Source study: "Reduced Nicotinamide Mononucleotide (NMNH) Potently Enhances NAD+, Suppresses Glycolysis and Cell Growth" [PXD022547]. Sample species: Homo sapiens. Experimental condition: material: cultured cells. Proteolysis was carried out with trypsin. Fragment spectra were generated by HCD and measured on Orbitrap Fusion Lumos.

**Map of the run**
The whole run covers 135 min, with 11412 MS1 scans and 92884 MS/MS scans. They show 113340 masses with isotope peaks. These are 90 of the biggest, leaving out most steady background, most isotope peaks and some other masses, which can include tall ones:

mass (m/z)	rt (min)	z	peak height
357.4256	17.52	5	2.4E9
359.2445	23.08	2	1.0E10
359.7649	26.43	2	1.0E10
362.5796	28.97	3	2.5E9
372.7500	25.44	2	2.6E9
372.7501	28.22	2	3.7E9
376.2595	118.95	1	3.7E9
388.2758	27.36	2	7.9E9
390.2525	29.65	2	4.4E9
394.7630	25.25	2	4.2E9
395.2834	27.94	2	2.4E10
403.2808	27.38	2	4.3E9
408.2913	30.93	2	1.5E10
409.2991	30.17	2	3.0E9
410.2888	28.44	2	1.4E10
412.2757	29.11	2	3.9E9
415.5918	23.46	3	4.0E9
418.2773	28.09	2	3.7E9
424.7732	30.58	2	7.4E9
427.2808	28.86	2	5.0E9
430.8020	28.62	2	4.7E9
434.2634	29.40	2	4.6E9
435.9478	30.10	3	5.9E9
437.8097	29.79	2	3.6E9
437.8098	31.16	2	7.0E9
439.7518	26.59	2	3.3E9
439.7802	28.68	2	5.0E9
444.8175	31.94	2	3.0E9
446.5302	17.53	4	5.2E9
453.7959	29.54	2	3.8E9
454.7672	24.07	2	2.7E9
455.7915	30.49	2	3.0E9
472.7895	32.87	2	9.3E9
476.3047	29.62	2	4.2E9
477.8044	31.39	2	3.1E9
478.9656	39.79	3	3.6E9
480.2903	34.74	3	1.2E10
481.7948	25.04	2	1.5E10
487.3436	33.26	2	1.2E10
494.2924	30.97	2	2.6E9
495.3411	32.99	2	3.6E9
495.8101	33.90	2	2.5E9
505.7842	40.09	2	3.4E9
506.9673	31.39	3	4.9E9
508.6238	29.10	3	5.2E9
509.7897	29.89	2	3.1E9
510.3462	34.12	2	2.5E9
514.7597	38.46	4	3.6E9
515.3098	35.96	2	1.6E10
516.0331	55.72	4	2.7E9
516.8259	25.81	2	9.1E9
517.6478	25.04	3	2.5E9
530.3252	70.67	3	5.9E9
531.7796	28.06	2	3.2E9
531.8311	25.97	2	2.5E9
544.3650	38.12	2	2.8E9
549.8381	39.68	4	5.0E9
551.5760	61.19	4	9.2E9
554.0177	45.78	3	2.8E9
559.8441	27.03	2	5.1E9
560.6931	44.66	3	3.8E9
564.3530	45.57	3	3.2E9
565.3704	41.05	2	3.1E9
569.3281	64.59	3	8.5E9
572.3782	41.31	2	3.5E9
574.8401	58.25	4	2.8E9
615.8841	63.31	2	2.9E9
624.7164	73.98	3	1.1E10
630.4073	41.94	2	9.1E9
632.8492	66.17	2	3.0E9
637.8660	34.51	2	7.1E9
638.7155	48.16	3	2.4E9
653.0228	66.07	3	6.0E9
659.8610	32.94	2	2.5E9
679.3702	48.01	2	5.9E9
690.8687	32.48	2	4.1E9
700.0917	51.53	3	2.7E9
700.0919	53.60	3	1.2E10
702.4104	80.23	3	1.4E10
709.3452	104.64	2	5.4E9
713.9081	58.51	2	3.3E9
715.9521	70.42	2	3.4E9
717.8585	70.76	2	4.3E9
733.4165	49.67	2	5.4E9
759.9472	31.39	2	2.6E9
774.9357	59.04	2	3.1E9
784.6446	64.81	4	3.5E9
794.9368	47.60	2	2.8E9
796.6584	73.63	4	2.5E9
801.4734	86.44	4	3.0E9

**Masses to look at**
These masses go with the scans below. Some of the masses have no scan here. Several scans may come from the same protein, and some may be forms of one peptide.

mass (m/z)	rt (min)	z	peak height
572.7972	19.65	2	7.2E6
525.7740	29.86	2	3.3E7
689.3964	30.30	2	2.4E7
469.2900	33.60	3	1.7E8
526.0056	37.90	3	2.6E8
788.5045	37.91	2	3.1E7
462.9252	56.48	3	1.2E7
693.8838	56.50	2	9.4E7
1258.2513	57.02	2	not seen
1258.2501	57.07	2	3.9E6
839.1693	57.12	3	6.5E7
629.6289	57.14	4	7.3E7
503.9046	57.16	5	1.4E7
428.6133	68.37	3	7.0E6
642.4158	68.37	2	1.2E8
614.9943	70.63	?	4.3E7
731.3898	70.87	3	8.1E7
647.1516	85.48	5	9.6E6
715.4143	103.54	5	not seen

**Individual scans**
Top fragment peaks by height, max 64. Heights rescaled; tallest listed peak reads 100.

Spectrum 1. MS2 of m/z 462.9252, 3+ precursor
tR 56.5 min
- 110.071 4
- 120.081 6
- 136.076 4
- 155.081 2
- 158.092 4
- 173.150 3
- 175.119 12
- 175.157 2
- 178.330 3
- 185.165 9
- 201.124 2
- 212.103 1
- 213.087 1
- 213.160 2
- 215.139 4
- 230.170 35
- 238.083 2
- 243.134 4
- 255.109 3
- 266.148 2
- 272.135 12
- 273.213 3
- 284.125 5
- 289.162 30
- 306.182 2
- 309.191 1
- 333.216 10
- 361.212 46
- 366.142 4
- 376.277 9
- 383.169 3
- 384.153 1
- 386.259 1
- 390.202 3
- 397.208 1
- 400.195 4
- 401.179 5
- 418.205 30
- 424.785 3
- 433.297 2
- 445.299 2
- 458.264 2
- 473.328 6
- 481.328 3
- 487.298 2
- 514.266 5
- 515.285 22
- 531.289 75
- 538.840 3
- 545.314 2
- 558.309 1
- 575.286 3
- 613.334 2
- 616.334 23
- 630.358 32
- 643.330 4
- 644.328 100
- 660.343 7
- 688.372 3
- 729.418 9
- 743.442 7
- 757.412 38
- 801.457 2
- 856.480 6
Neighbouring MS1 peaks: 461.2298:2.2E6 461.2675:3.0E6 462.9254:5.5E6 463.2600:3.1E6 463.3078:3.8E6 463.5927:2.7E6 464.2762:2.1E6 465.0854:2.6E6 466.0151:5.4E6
Fragment assignments: 175.119 is y1 +R; 289.162 is y2 +N; 418.205 is y3 +E; 531.289 is y4 +L; 266.148 is y4++; 630.358 is y5 +V; 743.442 is y6 +L; 361.212 is b1 +(+229.16)-M; 458.264 is b2 +P; 515.285 is b3 +G; 644.328 is b4 +E; 757.412 is b5 +L; 856.480 is b6 +V; 158.092 is y1-NH3; 272.135 is y2-NH3; 400.195 is y3-H2O; 401.179 is y3-NH3; 514.266 is y4-NH3; 613.334 is y5-NH3; 333.216 is a1; 616.334 is a4; 729.418 is a5; 155.081 is int. PG; 185.165 is int. LV-CO; 213.160 is int. LV; 215.139 is int. EL-CO; 243.134 is int. EL; 284.125 is int. PGE; 397.208 is int. PGEL; 230.170 is intact tag
Match: (+229.16)-MPGELVLENR
Confidence: confident

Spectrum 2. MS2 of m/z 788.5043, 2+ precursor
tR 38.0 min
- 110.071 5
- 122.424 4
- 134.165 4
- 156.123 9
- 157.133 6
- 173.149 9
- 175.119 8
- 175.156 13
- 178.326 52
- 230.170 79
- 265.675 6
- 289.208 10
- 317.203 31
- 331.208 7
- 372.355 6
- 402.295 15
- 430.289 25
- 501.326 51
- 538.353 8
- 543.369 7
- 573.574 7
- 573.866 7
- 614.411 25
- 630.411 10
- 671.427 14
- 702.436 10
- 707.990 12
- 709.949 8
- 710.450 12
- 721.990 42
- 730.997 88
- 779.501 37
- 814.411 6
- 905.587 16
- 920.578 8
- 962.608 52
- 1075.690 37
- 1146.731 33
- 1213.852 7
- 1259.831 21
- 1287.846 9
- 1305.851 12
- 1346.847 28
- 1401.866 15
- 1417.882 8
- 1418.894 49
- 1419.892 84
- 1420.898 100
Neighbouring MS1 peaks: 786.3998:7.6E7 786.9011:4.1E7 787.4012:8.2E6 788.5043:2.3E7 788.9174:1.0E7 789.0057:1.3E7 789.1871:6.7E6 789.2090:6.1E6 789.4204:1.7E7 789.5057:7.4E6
Fragment assignments: 905.587 is y4; 962.608 is y5 +G; 1075.690 is y6 +L; 538.353 is y6++; 1146.731 is y7 +A; 573.866 is y7++; 630.411 is y8++ +L; 317.203 is b1 +(+229.16)-S; 430.289 is b2 +L; 501.326 is b3 +A; 614.411 is b4 +L; 671.427 is b5 +G; 721.990 is b8++ +GK(+229.16)K(+229.16); 710.450 is b6-H2O; 289.208 is a1; 402.295 is a2; 779.501 is parent-H2O++; 230.170 is intact tag
Match: (+229.16)-SLALGGK(+229.16)K(+229.16)D
Confidence: confident

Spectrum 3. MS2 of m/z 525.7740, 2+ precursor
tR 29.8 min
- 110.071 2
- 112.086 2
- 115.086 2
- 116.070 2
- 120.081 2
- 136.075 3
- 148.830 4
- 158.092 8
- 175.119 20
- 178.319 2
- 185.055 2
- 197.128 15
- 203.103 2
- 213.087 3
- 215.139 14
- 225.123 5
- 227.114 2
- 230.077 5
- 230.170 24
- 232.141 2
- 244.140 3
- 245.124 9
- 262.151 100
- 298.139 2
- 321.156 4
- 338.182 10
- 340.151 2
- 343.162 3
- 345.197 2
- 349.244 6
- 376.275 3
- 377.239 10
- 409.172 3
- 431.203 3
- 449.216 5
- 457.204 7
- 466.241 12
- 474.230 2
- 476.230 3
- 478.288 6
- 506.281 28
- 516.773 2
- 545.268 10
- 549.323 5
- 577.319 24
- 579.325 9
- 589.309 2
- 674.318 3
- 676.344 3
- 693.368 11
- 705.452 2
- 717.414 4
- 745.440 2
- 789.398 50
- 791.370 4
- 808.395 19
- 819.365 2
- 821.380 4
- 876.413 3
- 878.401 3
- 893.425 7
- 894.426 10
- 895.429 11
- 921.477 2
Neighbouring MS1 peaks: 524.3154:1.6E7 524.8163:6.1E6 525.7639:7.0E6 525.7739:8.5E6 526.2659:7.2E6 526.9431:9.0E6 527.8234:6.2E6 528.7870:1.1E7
Fragment assignments: 175.119 is y1 +R; 262.151 is y2 +S; 474.230 is y4 +PD; 545.268 is y5 +A; 377.239 is b1 +(+229.16)-F; 506.281 is b2 +E; 577.319 is b3 +A; 789.398 is b5 +PD; 158.092 is y1-NH3; 244.140 is y2-H2O; 245.124 is y2-NH3; 457.204 is y4-NH3; 349.244 is a1; 478.288 is a2; 549.323 is a3; 516.773 is parent-H2O++; 213.087 is int. PD; 298.139 is int. EAP; 112.086 is imm. R-NH3; 120.081 is imm. F; 230.170 is intact tag
Match: (+229.16)-FEAPDSR
Confidence: confident

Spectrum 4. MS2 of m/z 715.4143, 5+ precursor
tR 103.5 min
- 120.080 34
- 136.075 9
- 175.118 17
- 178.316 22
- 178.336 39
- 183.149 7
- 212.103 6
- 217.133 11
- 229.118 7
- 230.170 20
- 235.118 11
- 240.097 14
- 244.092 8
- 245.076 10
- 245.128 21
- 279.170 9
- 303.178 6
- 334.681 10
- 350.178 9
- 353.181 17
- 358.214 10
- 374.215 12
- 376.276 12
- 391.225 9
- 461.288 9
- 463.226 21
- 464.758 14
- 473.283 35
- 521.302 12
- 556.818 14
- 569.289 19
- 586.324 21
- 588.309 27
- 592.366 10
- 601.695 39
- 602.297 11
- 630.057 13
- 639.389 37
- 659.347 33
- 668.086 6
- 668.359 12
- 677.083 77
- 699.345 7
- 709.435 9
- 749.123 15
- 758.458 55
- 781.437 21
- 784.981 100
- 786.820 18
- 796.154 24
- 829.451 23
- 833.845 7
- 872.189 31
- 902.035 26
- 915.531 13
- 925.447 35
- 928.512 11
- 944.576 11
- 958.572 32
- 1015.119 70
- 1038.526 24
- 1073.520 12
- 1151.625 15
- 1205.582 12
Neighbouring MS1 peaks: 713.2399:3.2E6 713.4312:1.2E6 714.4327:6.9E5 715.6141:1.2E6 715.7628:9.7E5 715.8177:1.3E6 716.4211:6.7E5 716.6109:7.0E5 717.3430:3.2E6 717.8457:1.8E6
Fragment assignments: 175.118 is y1 +R; 374.215 is y3 +QA; 473.283 is y4 +V; 588.309 is y5 +D; 659.347 is y6 +A; 829.451 is y8 +IG; 1073.520 is y10 +DE; 569.289 is b3 +(+229.16)-HSD; 668.359 is b4 +V; 334.681 is b4++; 781.437 is b5 +L; 391.225 is b5++; 928.512 is b6 +F; 464.758 is b6++; 521.302 is b7++ +L; 556.818 is b8++ +A; 784.981 is b10++ +VK(+229.16); 902.035 is b12++ +PH; 601.695 is b12+++; 958.572 is b13++ +I; 639.389 is b13+++; 1015.119 is b14++ +I; 677.083 is b14+++; 709.435 is b15+++ +P; 758.458 is b16+++ +F; 796.154 is b17+++ +I; 833.845 is b18+++ +L; 872.189 is b19+++ +D; 699.345 is y7-NH3; 350.178 is y7-NH3++; 217.133 is int. PF-CO; 229.118 is int. LD; 235.118 is int. PH; 244.092 is int. GAD; 245.076 is int. DE; 245.128 is int. PF; 358.214 is int. IPF; 461.288 is int. PHII; 586.324 is int. PFILD; 120.080 is imm. F; 230.170 is intact tag
Match: (+229.16)-HSDVLFLAVK(+229.16)PHIIPFILDEIGADVQAR with an M+1 precursor
Confidence: confident

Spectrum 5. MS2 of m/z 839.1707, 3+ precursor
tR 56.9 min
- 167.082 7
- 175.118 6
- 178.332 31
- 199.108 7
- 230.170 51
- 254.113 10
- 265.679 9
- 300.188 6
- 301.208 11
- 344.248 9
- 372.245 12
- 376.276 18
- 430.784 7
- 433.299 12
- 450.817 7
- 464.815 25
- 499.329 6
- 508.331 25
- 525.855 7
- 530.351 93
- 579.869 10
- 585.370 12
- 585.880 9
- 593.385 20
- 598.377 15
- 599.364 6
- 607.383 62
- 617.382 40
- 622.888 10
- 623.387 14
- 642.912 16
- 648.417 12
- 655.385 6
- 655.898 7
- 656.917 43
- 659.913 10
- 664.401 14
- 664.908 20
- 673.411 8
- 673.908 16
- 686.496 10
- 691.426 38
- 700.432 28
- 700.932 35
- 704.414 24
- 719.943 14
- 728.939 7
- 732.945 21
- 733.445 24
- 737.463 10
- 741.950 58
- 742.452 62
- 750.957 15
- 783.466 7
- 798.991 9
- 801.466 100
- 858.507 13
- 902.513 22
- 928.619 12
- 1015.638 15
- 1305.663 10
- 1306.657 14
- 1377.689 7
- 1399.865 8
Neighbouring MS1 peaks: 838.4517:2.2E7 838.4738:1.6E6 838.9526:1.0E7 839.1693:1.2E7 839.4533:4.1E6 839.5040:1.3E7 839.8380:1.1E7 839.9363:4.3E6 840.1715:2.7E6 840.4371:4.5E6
Fragment assignments: 376.276 is y1 +K(+229.16); 433.299 is y2 +G; 530.351 is y3 +P; 265.679 is y3++; 617.382 is y4 +S; 704.414 is y5 +S; 801.466 is y6 +P; 902.513 is y7 +T; 686.496 is b2 +(+229.16)-VK(+229.16); 928.619 is b4 +LE; 464.815 is b4++; 508.331 is b5++ +S; 607.383 is b7++ +PT; 656.917 is b8++ +V; 1399.865 is b9 +S; 700.432 is b9++; 750.957 is b10++ +T; 300.188 is y4-H2O++; 499.329 is b5-H2O++; 598.377 is b7-H2O++; 691.426 is b9-H2O++; 741.950 is b10-H2O++; 798.991 is b11-NH3++; 199.108 is int. PT; 230.170 is intact tag; 700.932 is b9++ 13C; 742.452 is b10-H2O++ 13C
Match: (+229.16)-VK(+229.16)LESPTVSTLTPSSPGK(+229.16)
Confidence: confident

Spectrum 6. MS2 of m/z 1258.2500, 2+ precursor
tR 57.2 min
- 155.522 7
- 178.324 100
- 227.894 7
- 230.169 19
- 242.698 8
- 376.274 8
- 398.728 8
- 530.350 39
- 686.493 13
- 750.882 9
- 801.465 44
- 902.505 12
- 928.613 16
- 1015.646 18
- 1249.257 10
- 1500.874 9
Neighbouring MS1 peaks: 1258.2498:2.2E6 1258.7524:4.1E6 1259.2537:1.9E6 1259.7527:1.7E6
The same neutral mass as scan 5, in a different charge state and at about the same time. Recurring here: scan 5's b2, b4, y1, y3, y6 and y7.
Fragment assignments: 376.274 is y1 +K(+229.16); 530.350 is y3 +PG; 801.465 is y6 +PSS; 902.505 is y7 +T; 686.493 is b2 +(+229.16)-VK(+229.16); 928.613 is b4 +LE; 1015.646 is b5 +S; 1500.874 is b10; 1249.257 is parent-H2O++; 230.169 is intact tag
Match: (+229.16)-VK(+229.16)LESPTVSTLTPSSPGK(+229.16)
Confidence: probable

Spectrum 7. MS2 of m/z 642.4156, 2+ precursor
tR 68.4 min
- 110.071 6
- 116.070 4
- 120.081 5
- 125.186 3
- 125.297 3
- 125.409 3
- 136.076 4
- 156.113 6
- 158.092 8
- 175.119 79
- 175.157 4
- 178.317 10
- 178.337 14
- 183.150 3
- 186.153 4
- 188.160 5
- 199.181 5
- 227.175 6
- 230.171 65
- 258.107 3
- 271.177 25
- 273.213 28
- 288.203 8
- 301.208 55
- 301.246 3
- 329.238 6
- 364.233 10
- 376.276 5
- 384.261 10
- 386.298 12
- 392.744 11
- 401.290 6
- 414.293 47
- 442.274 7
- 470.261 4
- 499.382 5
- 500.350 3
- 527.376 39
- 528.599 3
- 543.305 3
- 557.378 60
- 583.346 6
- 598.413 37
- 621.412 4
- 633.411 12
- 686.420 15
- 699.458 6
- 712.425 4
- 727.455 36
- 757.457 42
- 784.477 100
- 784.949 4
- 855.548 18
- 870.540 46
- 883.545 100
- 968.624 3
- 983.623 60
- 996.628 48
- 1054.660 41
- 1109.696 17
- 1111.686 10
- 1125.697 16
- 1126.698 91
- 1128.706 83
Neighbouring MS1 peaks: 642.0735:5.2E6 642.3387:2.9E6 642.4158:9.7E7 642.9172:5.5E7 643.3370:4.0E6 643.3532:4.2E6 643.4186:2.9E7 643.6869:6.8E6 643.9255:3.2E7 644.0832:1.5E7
Fragment assignments: 175.119 is y1 +R; 288.203 is y2 +L; 401.290 is y3 +I; 557.378 is y5 +GV; 686.420 is y6 +E; 757.457 is y7 +A; 870.540 is y8 +L; 983.623 is y9 +L; 301.208 is b1 +(+229.16)-A; 414.293 is b2 +L; 527.376 is b3 +L; 598.413 is b4 +A; 727.455 is b5 +E; 784.477 is b6 +G; 883.545 is b7 +V; 996.628 is b8 +I; 158.092 is y1-NH3; 271.177 is y2-NH3; 384.261 is y3-NH3; 273.213 is a1; 386.298 is a2; 499.382 is a3; 699.458 is a5; 855.548 is a7; 633.411 is parent-H2O++; 199.181 is int. LL-CO; 227.175 is int. LL; 258.107 is int. AEG; 230.171 is intact tag
Match: (+229.16)-ALLAEGVILR
Confidence: confident

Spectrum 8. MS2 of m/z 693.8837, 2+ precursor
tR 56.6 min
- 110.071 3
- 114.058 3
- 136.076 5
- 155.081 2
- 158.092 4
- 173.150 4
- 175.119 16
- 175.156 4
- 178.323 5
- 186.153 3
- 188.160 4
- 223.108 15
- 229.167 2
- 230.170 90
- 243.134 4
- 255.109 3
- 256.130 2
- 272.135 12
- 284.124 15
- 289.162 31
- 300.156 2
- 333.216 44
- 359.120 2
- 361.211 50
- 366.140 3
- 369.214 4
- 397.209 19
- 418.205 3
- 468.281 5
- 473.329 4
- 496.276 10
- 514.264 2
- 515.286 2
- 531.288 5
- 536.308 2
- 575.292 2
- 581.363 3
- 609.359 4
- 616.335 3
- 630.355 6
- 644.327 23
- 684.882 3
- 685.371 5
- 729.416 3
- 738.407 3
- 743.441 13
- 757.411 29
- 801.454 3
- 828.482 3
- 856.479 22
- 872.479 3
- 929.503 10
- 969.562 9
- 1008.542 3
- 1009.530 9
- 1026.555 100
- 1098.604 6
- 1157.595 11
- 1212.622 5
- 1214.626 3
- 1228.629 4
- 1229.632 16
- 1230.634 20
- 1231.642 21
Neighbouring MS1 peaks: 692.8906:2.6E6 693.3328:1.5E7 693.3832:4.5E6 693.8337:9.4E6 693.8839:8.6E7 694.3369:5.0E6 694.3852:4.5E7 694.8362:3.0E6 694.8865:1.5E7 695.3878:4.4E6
The same neutral mass as scan 1, at another charge and at about the same time. The peaks in common include that scan's b5, b6, y1, y2, y3, y4, y5 and y6.
Fragment assignments: 175.119 is y1 +R; 289.162 is y2 +N; 418.205 is y3 +E; 531.288 is y4 +L; 630.355 is y5 +V; 743.441 is y6 +L; 872.479 is y7 +E; 929.503 is y8 +G; 1026.555 is y9 +P; 361.211 is b1 +(+229.16)-M; 515.286 is b3 +PG; 644.327 is b4 +E; 757.411 is b5 +L; 856.479 is b6 +V; 969.562 is b7 +L; 1098.604 is b8 +E; 158.092 is y1-NH3; 272.135 is y2-NH3; 514.264 is y4-NH3; 1008.542 is y9-H2O; 1009.530 is y9-NH3; 333.216 is a1; 616.335 is a4; 729.416 is a5; 828.482 is a6; 684.882 is parent-H2O++; 685.371 is parent-NH3++; 155.081 is int. PG; 243.134 is int. EL; 284.124 is int. PGE; 300.156 is int. GEL; 397.209 is int. PGEL; 496.276 is int. PGELV; 609.359 is int. PGELVL; 230.170 is intact tag
Match: (+229.16)-MPGELVLENR
Confidence: confident

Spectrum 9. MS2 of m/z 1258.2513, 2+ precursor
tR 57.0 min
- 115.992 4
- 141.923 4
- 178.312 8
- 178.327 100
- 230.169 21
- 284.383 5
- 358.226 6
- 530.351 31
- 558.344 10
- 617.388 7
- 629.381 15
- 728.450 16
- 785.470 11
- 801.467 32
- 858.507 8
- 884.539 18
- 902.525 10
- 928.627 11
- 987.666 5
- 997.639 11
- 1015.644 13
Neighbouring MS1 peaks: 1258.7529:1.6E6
The same neutral mass as scan 5, in a different charge state and at about the same time. The peaks in common include scan 5's b4, y3, y4, y6 and y7.
Fragment assignments: 530.351 is y3 +PGK(+229.16); 617.388 is y4 +S; 801.467 is y6 +PS; 902.525 is y7 +T; 928.627 is b4; 1015.644 is b5 +S; 997.639 is b5-H2O; 987.666 is a5; 230.169 is intact tag
Match: (+229.16)-VK(+229.16)LESPTVSTLTPSSPGK(+229.16)
Confidence: probable

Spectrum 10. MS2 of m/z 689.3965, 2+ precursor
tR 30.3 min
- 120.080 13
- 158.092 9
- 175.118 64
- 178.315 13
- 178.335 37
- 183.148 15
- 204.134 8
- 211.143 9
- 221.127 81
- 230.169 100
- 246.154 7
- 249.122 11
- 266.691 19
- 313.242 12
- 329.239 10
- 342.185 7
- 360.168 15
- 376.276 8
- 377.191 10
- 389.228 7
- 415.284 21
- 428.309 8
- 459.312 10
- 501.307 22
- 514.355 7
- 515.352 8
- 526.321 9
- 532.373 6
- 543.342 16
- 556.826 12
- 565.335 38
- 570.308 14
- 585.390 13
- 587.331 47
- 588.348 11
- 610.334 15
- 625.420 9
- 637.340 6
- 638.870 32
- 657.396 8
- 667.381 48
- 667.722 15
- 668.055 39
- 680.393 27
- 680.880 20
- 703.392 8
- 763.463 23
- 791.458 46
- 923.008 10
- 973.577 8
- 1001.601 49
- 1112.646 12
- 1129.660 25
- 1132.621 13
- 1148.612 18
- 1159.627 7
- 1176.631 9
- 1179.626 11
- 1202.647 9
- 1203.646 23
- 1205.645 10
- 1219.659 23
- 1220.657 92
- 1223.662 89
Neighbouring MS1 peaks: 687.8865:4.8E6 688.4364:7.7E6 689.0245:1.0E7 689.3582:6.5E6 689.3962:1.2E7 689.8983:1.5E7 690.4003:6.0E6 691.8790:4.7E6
Fragment assignments: 175.118 is y1 +R; 246.154 is y2 +A; 377.191 is y3 +M; 587.331 is y5 +PI; 1129.660 is y8 +QGK(+229.16); 565.335 is y8++; 638.870 is y9++ +F; 249.122 is b2 +TF; 791.458 is b5 +QGK(+229.16); 1001.601 is b7 +PI; 501.307 is b7++; 1132.621 is b8 +M; 158.092 is y1-NH3; 360.168 is y3-NH3; 570.308 is y5-NH3; 1112.646 is y8-NH3; 556.826 is y8-NH3++; 221.127 is a2; 763.463 is a5; 680.393 is parent-H2O++; 680.880 is parent-NH3++; 183.148 is int. PI-CO; 211.143 is int. PI; 342.185 is int. PIM; 415.284 is int. GK(+229.16); 543.342 is int. QGK(+229.16); 625.420 is int. GK(+229.16)PI; 120.080 is imm. F; 230.169 is intact tag
Match: TFQGK(+229.16)PIMAR
Confidence: confident

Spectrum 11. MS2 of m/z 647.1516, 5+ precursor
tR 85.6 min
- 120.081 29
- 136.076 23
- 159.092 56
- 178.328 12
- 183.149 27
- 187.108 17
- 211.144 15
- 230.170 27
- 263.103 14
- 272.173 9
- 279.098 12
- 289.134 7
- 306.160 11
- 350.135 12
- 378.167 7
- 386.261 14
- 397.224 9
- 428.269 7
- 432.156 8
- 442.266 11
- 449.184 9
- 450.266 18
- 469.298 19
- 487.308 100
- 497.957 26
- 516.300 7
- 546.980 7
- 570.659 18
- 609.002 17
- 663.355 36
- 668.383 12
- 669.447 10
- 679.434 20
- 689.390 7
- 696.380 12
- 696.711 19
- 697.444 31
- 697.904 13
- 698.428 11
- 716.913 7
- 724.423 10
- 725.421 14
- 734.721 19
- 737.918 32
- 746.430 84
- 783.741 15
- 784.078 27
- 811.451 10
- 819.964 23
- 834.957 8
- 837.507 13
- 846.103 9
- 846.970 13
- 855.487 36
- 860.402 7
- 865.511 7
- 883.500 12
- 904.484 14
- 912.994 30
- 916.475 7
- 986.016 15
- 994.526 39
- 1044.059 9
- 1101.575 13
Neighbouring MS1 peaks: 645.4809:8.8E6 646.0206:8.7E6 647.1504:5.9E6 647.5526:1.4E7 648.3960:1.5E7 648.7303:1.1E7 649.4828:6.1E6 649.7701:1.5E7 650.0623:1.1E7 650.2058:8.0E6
Fragment assignments: 272.173 is y2 +PR; 428.269 is y3 +R; 450.266 is y7++; 697.904 is y11++; 746.430 is y12++ +P; 497.957 is y12+++; 819.964 is y13++ +F; 546.980 is y13+++; 855.487 is y14++ +A; 570.659 is y14+++; 912.994 is y15++ +D; 609.002 is y15+++; 994.526 is y16++ +Y; 663.355 is y16+++; 1044.059 is y17++ +V; 696.380 is y17+++; 1101.575 is y18++ +D; 734.721 is y18+++; 783.741 is y19+++ +F; 487.308 is b2 +EK(+229.16); 697.444 is b4 +PL; 442.266 is b5++ +W; 689.390 is y11-NH3++; 737.918 is y12-NH3++; 811.451 is y13-NH3++; 846.970 is y14-NH3++; 904.484 is y15-NH3++; 986.016 is y16-NH3++; 469.298 is b2-H2O; 679.434 is b4-H2O; 865.511 is b5-H2O; 669.447 is a4; 183.149 is int. PL-CO; 211.144 is int. PL; 263.103 is int. FD; 279.098 is int. YD; 350.135 is int. YDA; 378.167 is int. DVY; 397.224 is int. PLW; 449.184 is int. WFD; 120.081 is imm. F; 136.076 is imm. Y; 159.092 is imm. W; 230.170 is intact tag; 696.711 is y17+++ 13C; 784.078 is y19+++ 13C
Match: EK(+229.16)PLWFDVYDAFPPLREPVFQRPR
Confidence: confident

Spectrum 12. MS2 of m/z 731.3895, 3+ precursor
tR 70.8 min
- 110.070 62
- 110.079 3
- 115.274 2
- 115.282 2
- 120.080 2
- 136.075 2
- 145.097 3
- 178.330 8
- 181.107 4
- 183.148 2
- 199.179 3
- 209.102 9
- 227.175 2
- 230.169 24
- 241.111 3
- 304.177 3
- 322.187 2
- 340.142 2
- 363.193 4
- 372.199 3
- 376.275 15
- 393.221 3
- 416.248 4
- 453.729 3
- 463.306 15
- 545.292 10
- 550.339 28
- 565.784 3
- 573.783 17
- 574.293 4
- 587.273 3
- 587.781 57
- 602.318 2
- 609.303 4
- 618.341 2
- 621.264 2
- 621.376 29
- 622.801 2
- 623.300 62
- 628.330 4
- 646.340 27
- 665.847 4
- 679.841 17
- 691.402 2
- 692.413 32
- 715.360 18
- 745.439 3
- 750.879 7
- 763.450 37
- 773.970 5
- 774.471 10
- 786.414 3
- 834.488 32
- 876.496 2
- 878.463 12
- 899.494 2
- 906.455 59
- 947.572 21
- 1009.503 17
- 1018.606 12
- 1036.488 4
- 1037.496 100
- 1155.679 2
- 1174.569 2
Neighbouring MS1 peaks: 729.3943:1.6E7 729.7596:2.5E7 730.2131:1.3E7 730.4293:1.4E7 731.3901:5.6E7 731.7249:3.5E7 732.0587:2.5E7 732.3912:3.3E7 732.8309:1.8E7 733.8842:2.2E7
Fragment assignments: 376.275 is y1 +K(+229.16); 463.306 is y2 +S; 550.339 is y3 +S; 621.376 is y4 +A; 692.413 is y5 +A; 763.450 is y6 +A; 834.488 is y7 +A; 947.572 is y8 +L; 1018.606 is y9 +A; 416.248 is b1 +(+229.16)-W; 545.292 is b2 +E; 646.340 is b3 +T; 906.455 is b5 +PY; 1037.496 is b6 +M; 587.781 is b7++ +H; 623.300 is b8++ +A; 679.841 is b9++ +L; 715.360 is b10++ +A; 750.879 is b11++ +A; 745.439 is y6-H2O; 628.330 is b3-H2O; 618.341 is a3; 878.463 is a5; 1009.503 is a6; 181.107 is int. HA-CO; 209.102 is int. HA; 322.187 is int. HAL; 340.142 is int. MHA; 393.221 is int. HALA; 110.070 is imm. H; 136.075 is imm. Y; 230.169 is intact tag
Match: (+229.16)-WETPYMHALAAAASSK(+229.16)
Confidence: confident

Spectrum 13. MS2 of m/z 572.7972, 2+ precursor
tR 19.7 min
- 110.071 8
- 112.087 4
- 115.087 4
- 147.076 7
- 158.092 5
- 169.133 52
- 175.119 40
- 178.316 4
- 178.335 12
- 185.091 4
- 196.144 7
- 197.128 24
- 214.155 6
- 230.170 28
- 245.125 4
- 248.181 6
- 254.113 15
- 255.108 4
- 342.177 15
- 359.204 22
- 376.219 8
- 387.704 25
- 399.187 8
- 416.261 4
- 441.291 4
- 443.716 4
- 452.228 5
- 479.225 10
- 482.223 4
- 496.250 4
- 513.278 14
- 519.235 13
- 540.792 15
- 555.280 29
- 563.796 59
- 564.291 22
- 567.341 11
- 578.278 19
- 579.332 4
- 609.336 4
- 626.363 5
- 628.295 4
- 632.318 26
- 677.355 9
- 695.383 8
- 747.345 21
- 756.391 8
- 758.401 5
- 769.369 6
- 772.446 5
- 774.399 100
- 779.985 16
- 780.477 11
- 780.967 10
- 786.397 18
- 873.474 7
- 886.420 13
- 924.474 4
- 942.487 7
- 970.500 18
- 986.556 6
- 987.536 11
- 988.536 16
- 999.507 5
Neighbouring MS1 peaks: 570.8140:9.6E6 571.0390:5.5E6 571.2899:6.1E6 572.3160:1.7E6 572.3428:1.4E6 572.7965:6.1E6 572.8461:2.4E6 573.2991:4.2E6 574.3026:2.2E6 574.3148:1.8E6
Fragment assignments: no ion series assigned
Match: no peptide assigned

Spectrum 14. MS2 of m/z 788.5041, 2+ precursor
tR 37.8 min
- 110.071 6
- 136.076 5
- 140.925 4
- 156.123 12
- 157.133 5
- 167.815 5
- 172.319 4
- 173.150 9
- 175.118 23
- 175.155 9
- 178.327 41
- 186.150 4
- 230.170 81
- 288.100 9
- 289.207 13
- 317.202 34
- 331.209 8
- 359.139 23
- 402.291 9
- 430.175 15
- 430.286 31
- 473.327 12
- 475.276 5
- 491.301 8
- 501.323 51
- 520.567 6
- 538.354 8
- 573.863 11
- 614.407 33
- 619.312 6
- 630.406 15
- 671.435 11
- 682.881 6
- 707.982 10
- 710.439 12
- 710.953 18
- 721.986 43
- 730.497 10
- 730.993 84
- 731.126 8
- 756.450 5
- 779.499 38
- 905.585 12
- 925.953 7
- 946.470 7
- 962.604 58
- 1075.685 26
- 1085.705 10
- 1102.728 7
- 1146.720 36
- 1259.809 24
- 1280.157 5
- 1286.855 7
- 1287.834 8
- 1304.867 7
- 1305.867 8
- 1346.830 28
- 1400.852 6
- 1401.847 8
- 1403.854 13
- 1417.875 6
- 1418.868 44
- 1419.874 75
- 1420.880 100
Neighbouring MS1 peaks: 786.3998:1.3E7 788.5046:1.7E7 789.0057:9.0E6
Same precursor as scan 2 and at about the same time. Recurring here: scan 2's b8++, y4, y5, y6, y6++, y7, y7++ and y8++.
Fragment assignments: 491.301 is y2 +K(+229.16)D; 905.585 is y4 +GK(+229.16); 962.604 is y5 +G; 1075.685 is y6 +L; 538.354 is y6++; 1146.720 is y7 +A; 573.863 is y7++; 1259.809 is y8 +L; 630.406 is y8++; 317.202 is b1 +(+229.16)-S; 430.286 is b2 +L; 501.323 is b3 +A; 614.407 is b4 +L; 671.435 is b5 +G; 1085.705 is b7 +GK(+229.16); 721.986 is b8++ +K(+229.16); 710.439 is b6-H2O; 289.207 is a1; 402.291 is a2; 473.327 is a3; 779.499 is parent-H2O++; 230.170 is intact tag
Match: (+229.16)-SLALGGK(+229.16)K(+229.16)D
Confidence: confident

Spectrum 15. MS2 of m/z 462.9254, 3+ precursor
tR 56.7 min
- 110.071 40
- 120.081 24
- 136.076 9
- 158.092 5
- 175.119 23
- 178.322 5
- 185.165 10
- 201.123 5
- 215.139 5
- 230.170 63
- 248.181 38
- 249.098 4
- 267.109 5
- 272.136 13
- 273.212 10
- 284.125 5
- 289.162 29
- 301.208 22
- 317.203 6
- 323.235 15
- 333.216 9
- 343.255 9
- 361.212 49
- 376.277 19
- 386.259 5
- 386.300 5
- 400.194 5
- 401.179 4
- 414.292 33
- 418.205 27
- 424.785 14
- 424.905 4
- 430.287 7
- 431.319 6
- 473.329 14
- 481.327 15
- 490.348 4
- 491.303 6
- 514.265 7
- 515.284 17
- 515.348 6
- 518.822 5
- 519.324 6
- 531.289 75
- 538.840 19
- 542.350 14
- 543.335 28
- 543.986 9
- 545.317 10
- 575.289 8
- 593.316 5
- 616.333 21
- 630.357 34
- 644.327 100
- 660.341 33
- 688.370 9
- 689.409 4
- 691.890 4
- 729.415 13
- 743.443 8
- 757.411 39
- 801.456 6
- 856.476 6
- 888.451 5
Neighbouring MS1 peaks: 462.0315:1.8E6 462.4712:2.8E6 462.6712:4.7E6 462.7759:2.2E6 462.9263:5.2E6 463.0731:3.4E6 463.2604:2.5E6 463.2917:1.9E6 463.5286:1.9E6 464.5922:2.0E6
The same precursor as scan 1 and at about the same time. Shared peaks include scan 1's b5, b6, y1, y2, y3, y4, y5 and y6.
Fragment assignments: 175.119 is y1 +R; 289.162 is y2 +N; 418.205 is y3 +E; 531.289 is y4 +L; 630.357 is y5 +V; 743.443 is y6 +L; 361.212 is b1 +(+229.16)-M; 515.284 is b3 +PG; 644.327 is b4 +E; 757.411 is b5 +L; 856.476 is b6 +V; 158.092 is y1-NH3; 272.136 is y2-NH3; 400.194 is y3-H2O; 401.179 is y3-NH3; 514.265 is y4-NH3; 333.216 is a1; 616.333 is a4; 729.415 is a5; 284.125 is int. PGE; 230.170 is intact tag
Match: (+229.16)-MPGELVLENR
Confidence: confident

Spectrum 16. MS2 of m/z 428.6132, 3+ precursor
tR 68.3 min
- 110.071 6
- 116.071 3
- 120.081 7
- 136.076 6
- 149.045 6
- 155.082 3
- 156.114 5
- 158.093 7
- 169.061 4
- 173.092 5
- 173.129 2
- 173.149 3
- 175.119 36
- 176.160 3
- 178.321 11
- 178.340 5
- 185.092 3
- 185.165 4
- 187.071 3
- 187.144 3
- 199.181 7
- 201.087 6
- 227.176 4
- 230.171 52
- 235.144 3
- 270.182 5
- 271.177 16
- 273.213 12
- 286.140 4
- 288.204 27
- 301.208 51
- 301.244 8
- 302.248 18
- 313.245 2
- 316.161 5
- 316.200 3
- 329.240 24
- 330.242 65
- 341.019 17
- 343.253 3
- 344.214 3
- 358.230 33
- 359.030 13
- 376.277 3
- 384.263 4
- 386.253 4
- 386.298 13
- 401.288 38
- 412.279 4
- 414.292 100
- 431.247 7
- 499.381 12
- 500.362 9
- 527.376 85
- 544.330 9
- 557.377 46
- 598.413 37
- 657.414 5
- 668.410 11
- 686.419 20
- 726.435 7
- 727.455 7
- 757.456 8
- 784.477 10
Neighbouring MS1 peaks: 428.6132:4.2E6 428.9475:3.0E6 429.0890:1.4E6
The same neutral mass as scan 7, at another charge and at about the same time. Recurring here: scan 7's b5, b6, y1, y2, y3, y5, y6 and y7.
Fragment assignments: 175.119 is y1 +R; 288.204 is y2 +L; 401.288 is y3 +I; 557.377 is y5 +GV; 686.419 is y6 +E; 757.456 is y7 +A; 301.208 is b1 +(+229.16)-A; 414.292 is b2 +L; 527.376 is b3 +L; 598.413 is b4 +A; 727.455 is b5 +E; 784.477 is b6 +G; 158.093 is y1-NH3; 271.177 is y2-NH3; 384.263 is y3-NH3; 668.410 is y6-H2O; 273.213 is a1; 386.298 is a2; 499.381 is a3; 169.061 is int. EG-H2O; 173.092 is int. AE-CO; 187.071 is int. EG; 199.181 is int. LL-CO; 201.087 is int. AE; 227.176 is int. LL; 270.182 is int. GVI; 286.140 is int. EGV; 230.171 is intact tag
Match: (+229.16)-ALLAEGVILR
Confidence: confident

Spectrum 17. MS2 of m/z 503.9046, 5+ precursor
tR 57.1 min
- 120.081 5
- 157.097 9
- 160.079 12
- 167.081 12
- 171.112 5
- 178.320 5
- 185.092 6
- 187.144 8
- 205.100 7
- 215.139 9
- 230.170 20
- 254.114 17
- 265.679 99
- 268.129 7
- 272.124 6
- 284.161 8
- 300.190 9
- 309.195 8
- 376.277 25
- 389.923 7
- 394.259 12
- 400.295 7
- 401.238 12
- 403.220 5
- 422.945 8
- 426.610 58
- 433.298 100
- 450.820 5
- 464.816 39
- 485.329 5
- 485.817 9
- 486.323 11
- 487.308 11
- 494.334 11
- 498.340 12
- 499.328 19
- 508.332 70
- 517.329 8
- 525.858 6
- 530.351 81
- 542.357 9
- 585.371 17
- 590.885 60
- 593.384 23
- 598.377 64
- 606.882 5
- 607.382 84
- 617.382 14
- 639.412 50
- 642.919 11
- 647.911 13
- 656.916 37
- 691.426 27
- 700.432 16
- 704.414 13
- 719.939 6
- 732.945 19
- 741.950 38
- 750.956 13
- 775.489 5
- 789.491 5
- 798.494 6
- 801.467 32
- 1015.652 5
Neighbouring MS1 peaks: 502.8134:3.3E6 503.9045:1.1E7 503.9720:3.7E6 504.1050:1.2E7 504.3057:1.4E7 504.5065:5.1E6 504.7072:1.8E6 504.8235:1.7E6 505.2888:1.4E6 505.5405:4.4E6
Same neutral mass as scan 6, in a different charge state and at about the same time. Shared peaks include scan 6's b5, y1, y3 and y6.
Fragment assignments: 376.277 is y1 +K(+229.16); 433.298 is y2 +G; 530.351 is y3 +P; 265.679 is y3++; 617.382 is y4 +S; 309.195 is y4++; 704.414 is y5 +S; 801.467 is y6 +P; 401.238 is y6++; 400.295 is b3++ +(+229.16)-VK(+229.16)L; 464.816 is b4++ +E; 1015.652 is b5 +S; 508.332 is b5++; 607.382 is b7++ +PT; 656.916 is b8++ +V; 700.432 is b9++ +S; 750.956 is b10++ +T; 300.190 is y4-H2O++; 499.328 is b5-H2O++; 598.377 is b7-H2O++; 647.911 is b8-H2O++; 691.426 is b9-H2O++; 741.950 is b10-H2O++; 798.494 is b11-H2O++; 157.097 is int. SP-CO; 167.081 is int. SP-H2O; 185.092 is int. SP; 187.144 is int. TL-CO; 215.139 is int. TL; 254.114 is int. PSS-H2O; 272.124 is int. PSS; 403.220 is int. STLT; 230.170 is intact tag
Match: (+229.16)-VK(+229.16)LESPTVSTLTPSSPGK(+229.16)
Confidence: confident

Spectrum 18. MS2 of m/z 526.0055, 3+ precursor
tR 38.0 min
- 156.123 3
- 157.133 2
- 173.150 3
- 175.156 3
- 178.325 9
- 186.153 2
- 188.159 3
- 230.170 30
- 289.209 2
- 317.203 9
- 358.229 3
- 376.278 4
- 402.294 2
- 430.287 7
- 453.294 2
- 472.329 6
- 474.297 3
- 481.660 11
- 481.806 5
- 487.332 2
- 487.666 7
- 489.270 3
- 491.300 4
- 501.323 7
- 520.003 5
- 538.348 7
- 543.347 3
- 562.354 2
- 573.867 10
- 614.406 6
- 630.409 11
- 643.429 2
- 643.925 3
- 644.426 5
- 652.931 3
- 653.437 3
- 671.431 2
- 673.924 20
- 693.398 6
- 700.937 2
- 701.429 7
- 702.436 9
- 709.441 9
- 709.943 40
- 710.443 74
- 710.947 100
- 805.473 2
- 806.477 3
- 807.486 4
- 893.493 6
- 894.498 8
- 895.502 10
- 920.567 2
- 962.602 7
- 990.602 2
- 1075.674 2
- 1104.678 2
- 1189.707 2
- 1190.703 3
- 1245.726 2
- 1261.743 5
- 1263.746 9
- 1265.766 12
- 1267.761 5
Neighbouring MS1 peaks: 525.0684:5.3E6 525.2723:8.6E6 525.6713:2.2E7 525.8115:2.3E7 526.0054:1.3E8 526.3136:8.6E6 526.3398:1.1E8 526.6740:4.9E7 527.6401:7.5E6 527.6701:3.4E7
Same neutral mass as scan 2, in a different charge state and at about the same time. The peaks in common include scan 2's b2, b3, b4, b5, y5, y6++, y7++ and y8++.
Fragment assignments: 491.300 is y2 +K(+229.16)D; 453.294 is y4++ +GK(+229.16); 962.602 is y5 +G; 481.806 is y5++; 538.348 is y6++ +L; 573.867 is y7++ +A; 630.409 is y8++ +L; 317.203 is b1 +(+229.16)-S; 430.287 is b2 +L; 501.323 is b3 +A; 614.406 is b4 +L; 671.431 is b5 +G; 710.443 is b6-H2O; 289.209 is a1; 402.294 is a2; 643.429 is a5; 520.003 is parent-H2O+++; 230.170 is intact tag
Match: (+229.16)-SLALGGK(+229.16)K(+229.16)D
Confidence: confident

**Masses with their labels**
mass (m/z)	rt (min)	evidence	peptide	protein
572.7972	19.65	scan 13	unlabelled	-
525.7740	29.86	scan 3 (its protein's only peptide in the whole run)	(+229.16)-FEAPDSR	KTI12 (rests on one peptide)
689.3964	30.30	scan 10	TFQGK(+229.16)PIMAR	LARP4
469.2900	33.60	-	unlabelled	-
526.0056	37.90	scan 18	(+229.16)-SLALGGK(+229.16)K(+229.16)D	PYCR2
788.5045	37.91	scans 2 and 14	(+229.16)-SLALGGK(+229.16)K(+229.16)D	PYCR2
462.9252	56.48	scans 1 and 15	(+229.16)-MPGELVLENR	LARP4
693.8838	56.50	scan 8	(+229.16)-MPGELVLENR	LARP4
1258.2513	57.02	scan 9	(+229.16)-VK(+229.16)LESPTVSTLTPSSPGK(+229.16)	PYCR2
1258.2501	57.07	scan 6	(+229.16)-VK(+229.16)LESPTVSTLTPSSPGK(+229.16)	PYCR2
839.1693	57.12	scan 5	(+229.16)-VK(+229.16)LESPTVSTLTPSSPGK(+229.16)	PYCR2
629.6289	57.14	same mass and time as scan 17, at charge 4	(+229.16)-VK(+229.16)LESPTVSTLTPSSPGK(+229.16)	PYCR2
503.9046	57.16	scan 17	(+229.16)-VK(+229.16)LESPTVSTLTPSSPGK(+229.16)	PYCR2
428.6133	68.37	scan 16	(+229.16)-ALLAEGVILR	MRPS23
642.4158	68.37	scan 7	(+229.16)-ALLAEGVILR	MRPS23
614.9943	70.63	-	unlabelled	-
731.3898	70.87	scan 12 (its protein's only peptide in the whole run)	(+229.16)-WETPYMHALAAAASSK(+229.16)	GAMT (rests on one peptide)
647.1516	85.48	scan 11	EK(+229.16)PLWFDVYDAFPPLREPVFQRPR	MRPS23
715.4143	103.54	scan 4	(+229.16)-HSDVLFLAVK(+229.16)PHIIPFILDEIGADVQAR with an M+1 precursor	PYCR2

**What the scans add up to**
- Scans 1, 8, 10 and 15: 2 peptides of La-related protein 4 (LARP4, Q71RC2). These scans cover residues 261-270 and 494-503 of its 724 residues.
- Scans 2, 4, 5, 6, 9, 14, 17 and 18: 3 peptides of Pyrroline-5-carboxylate reductase 2 (PYCR2, Q96C36). These scans cover residues 62-89, 290-307 and 312-320 of its 320 residues.
- Scans 7, 11 and 16: 2 peptides of Small ribosomal subunit protein mS23 (MRPS23, Q9Y3D9). These scans cover residues 27-50 and 124-133 of its 190 residues.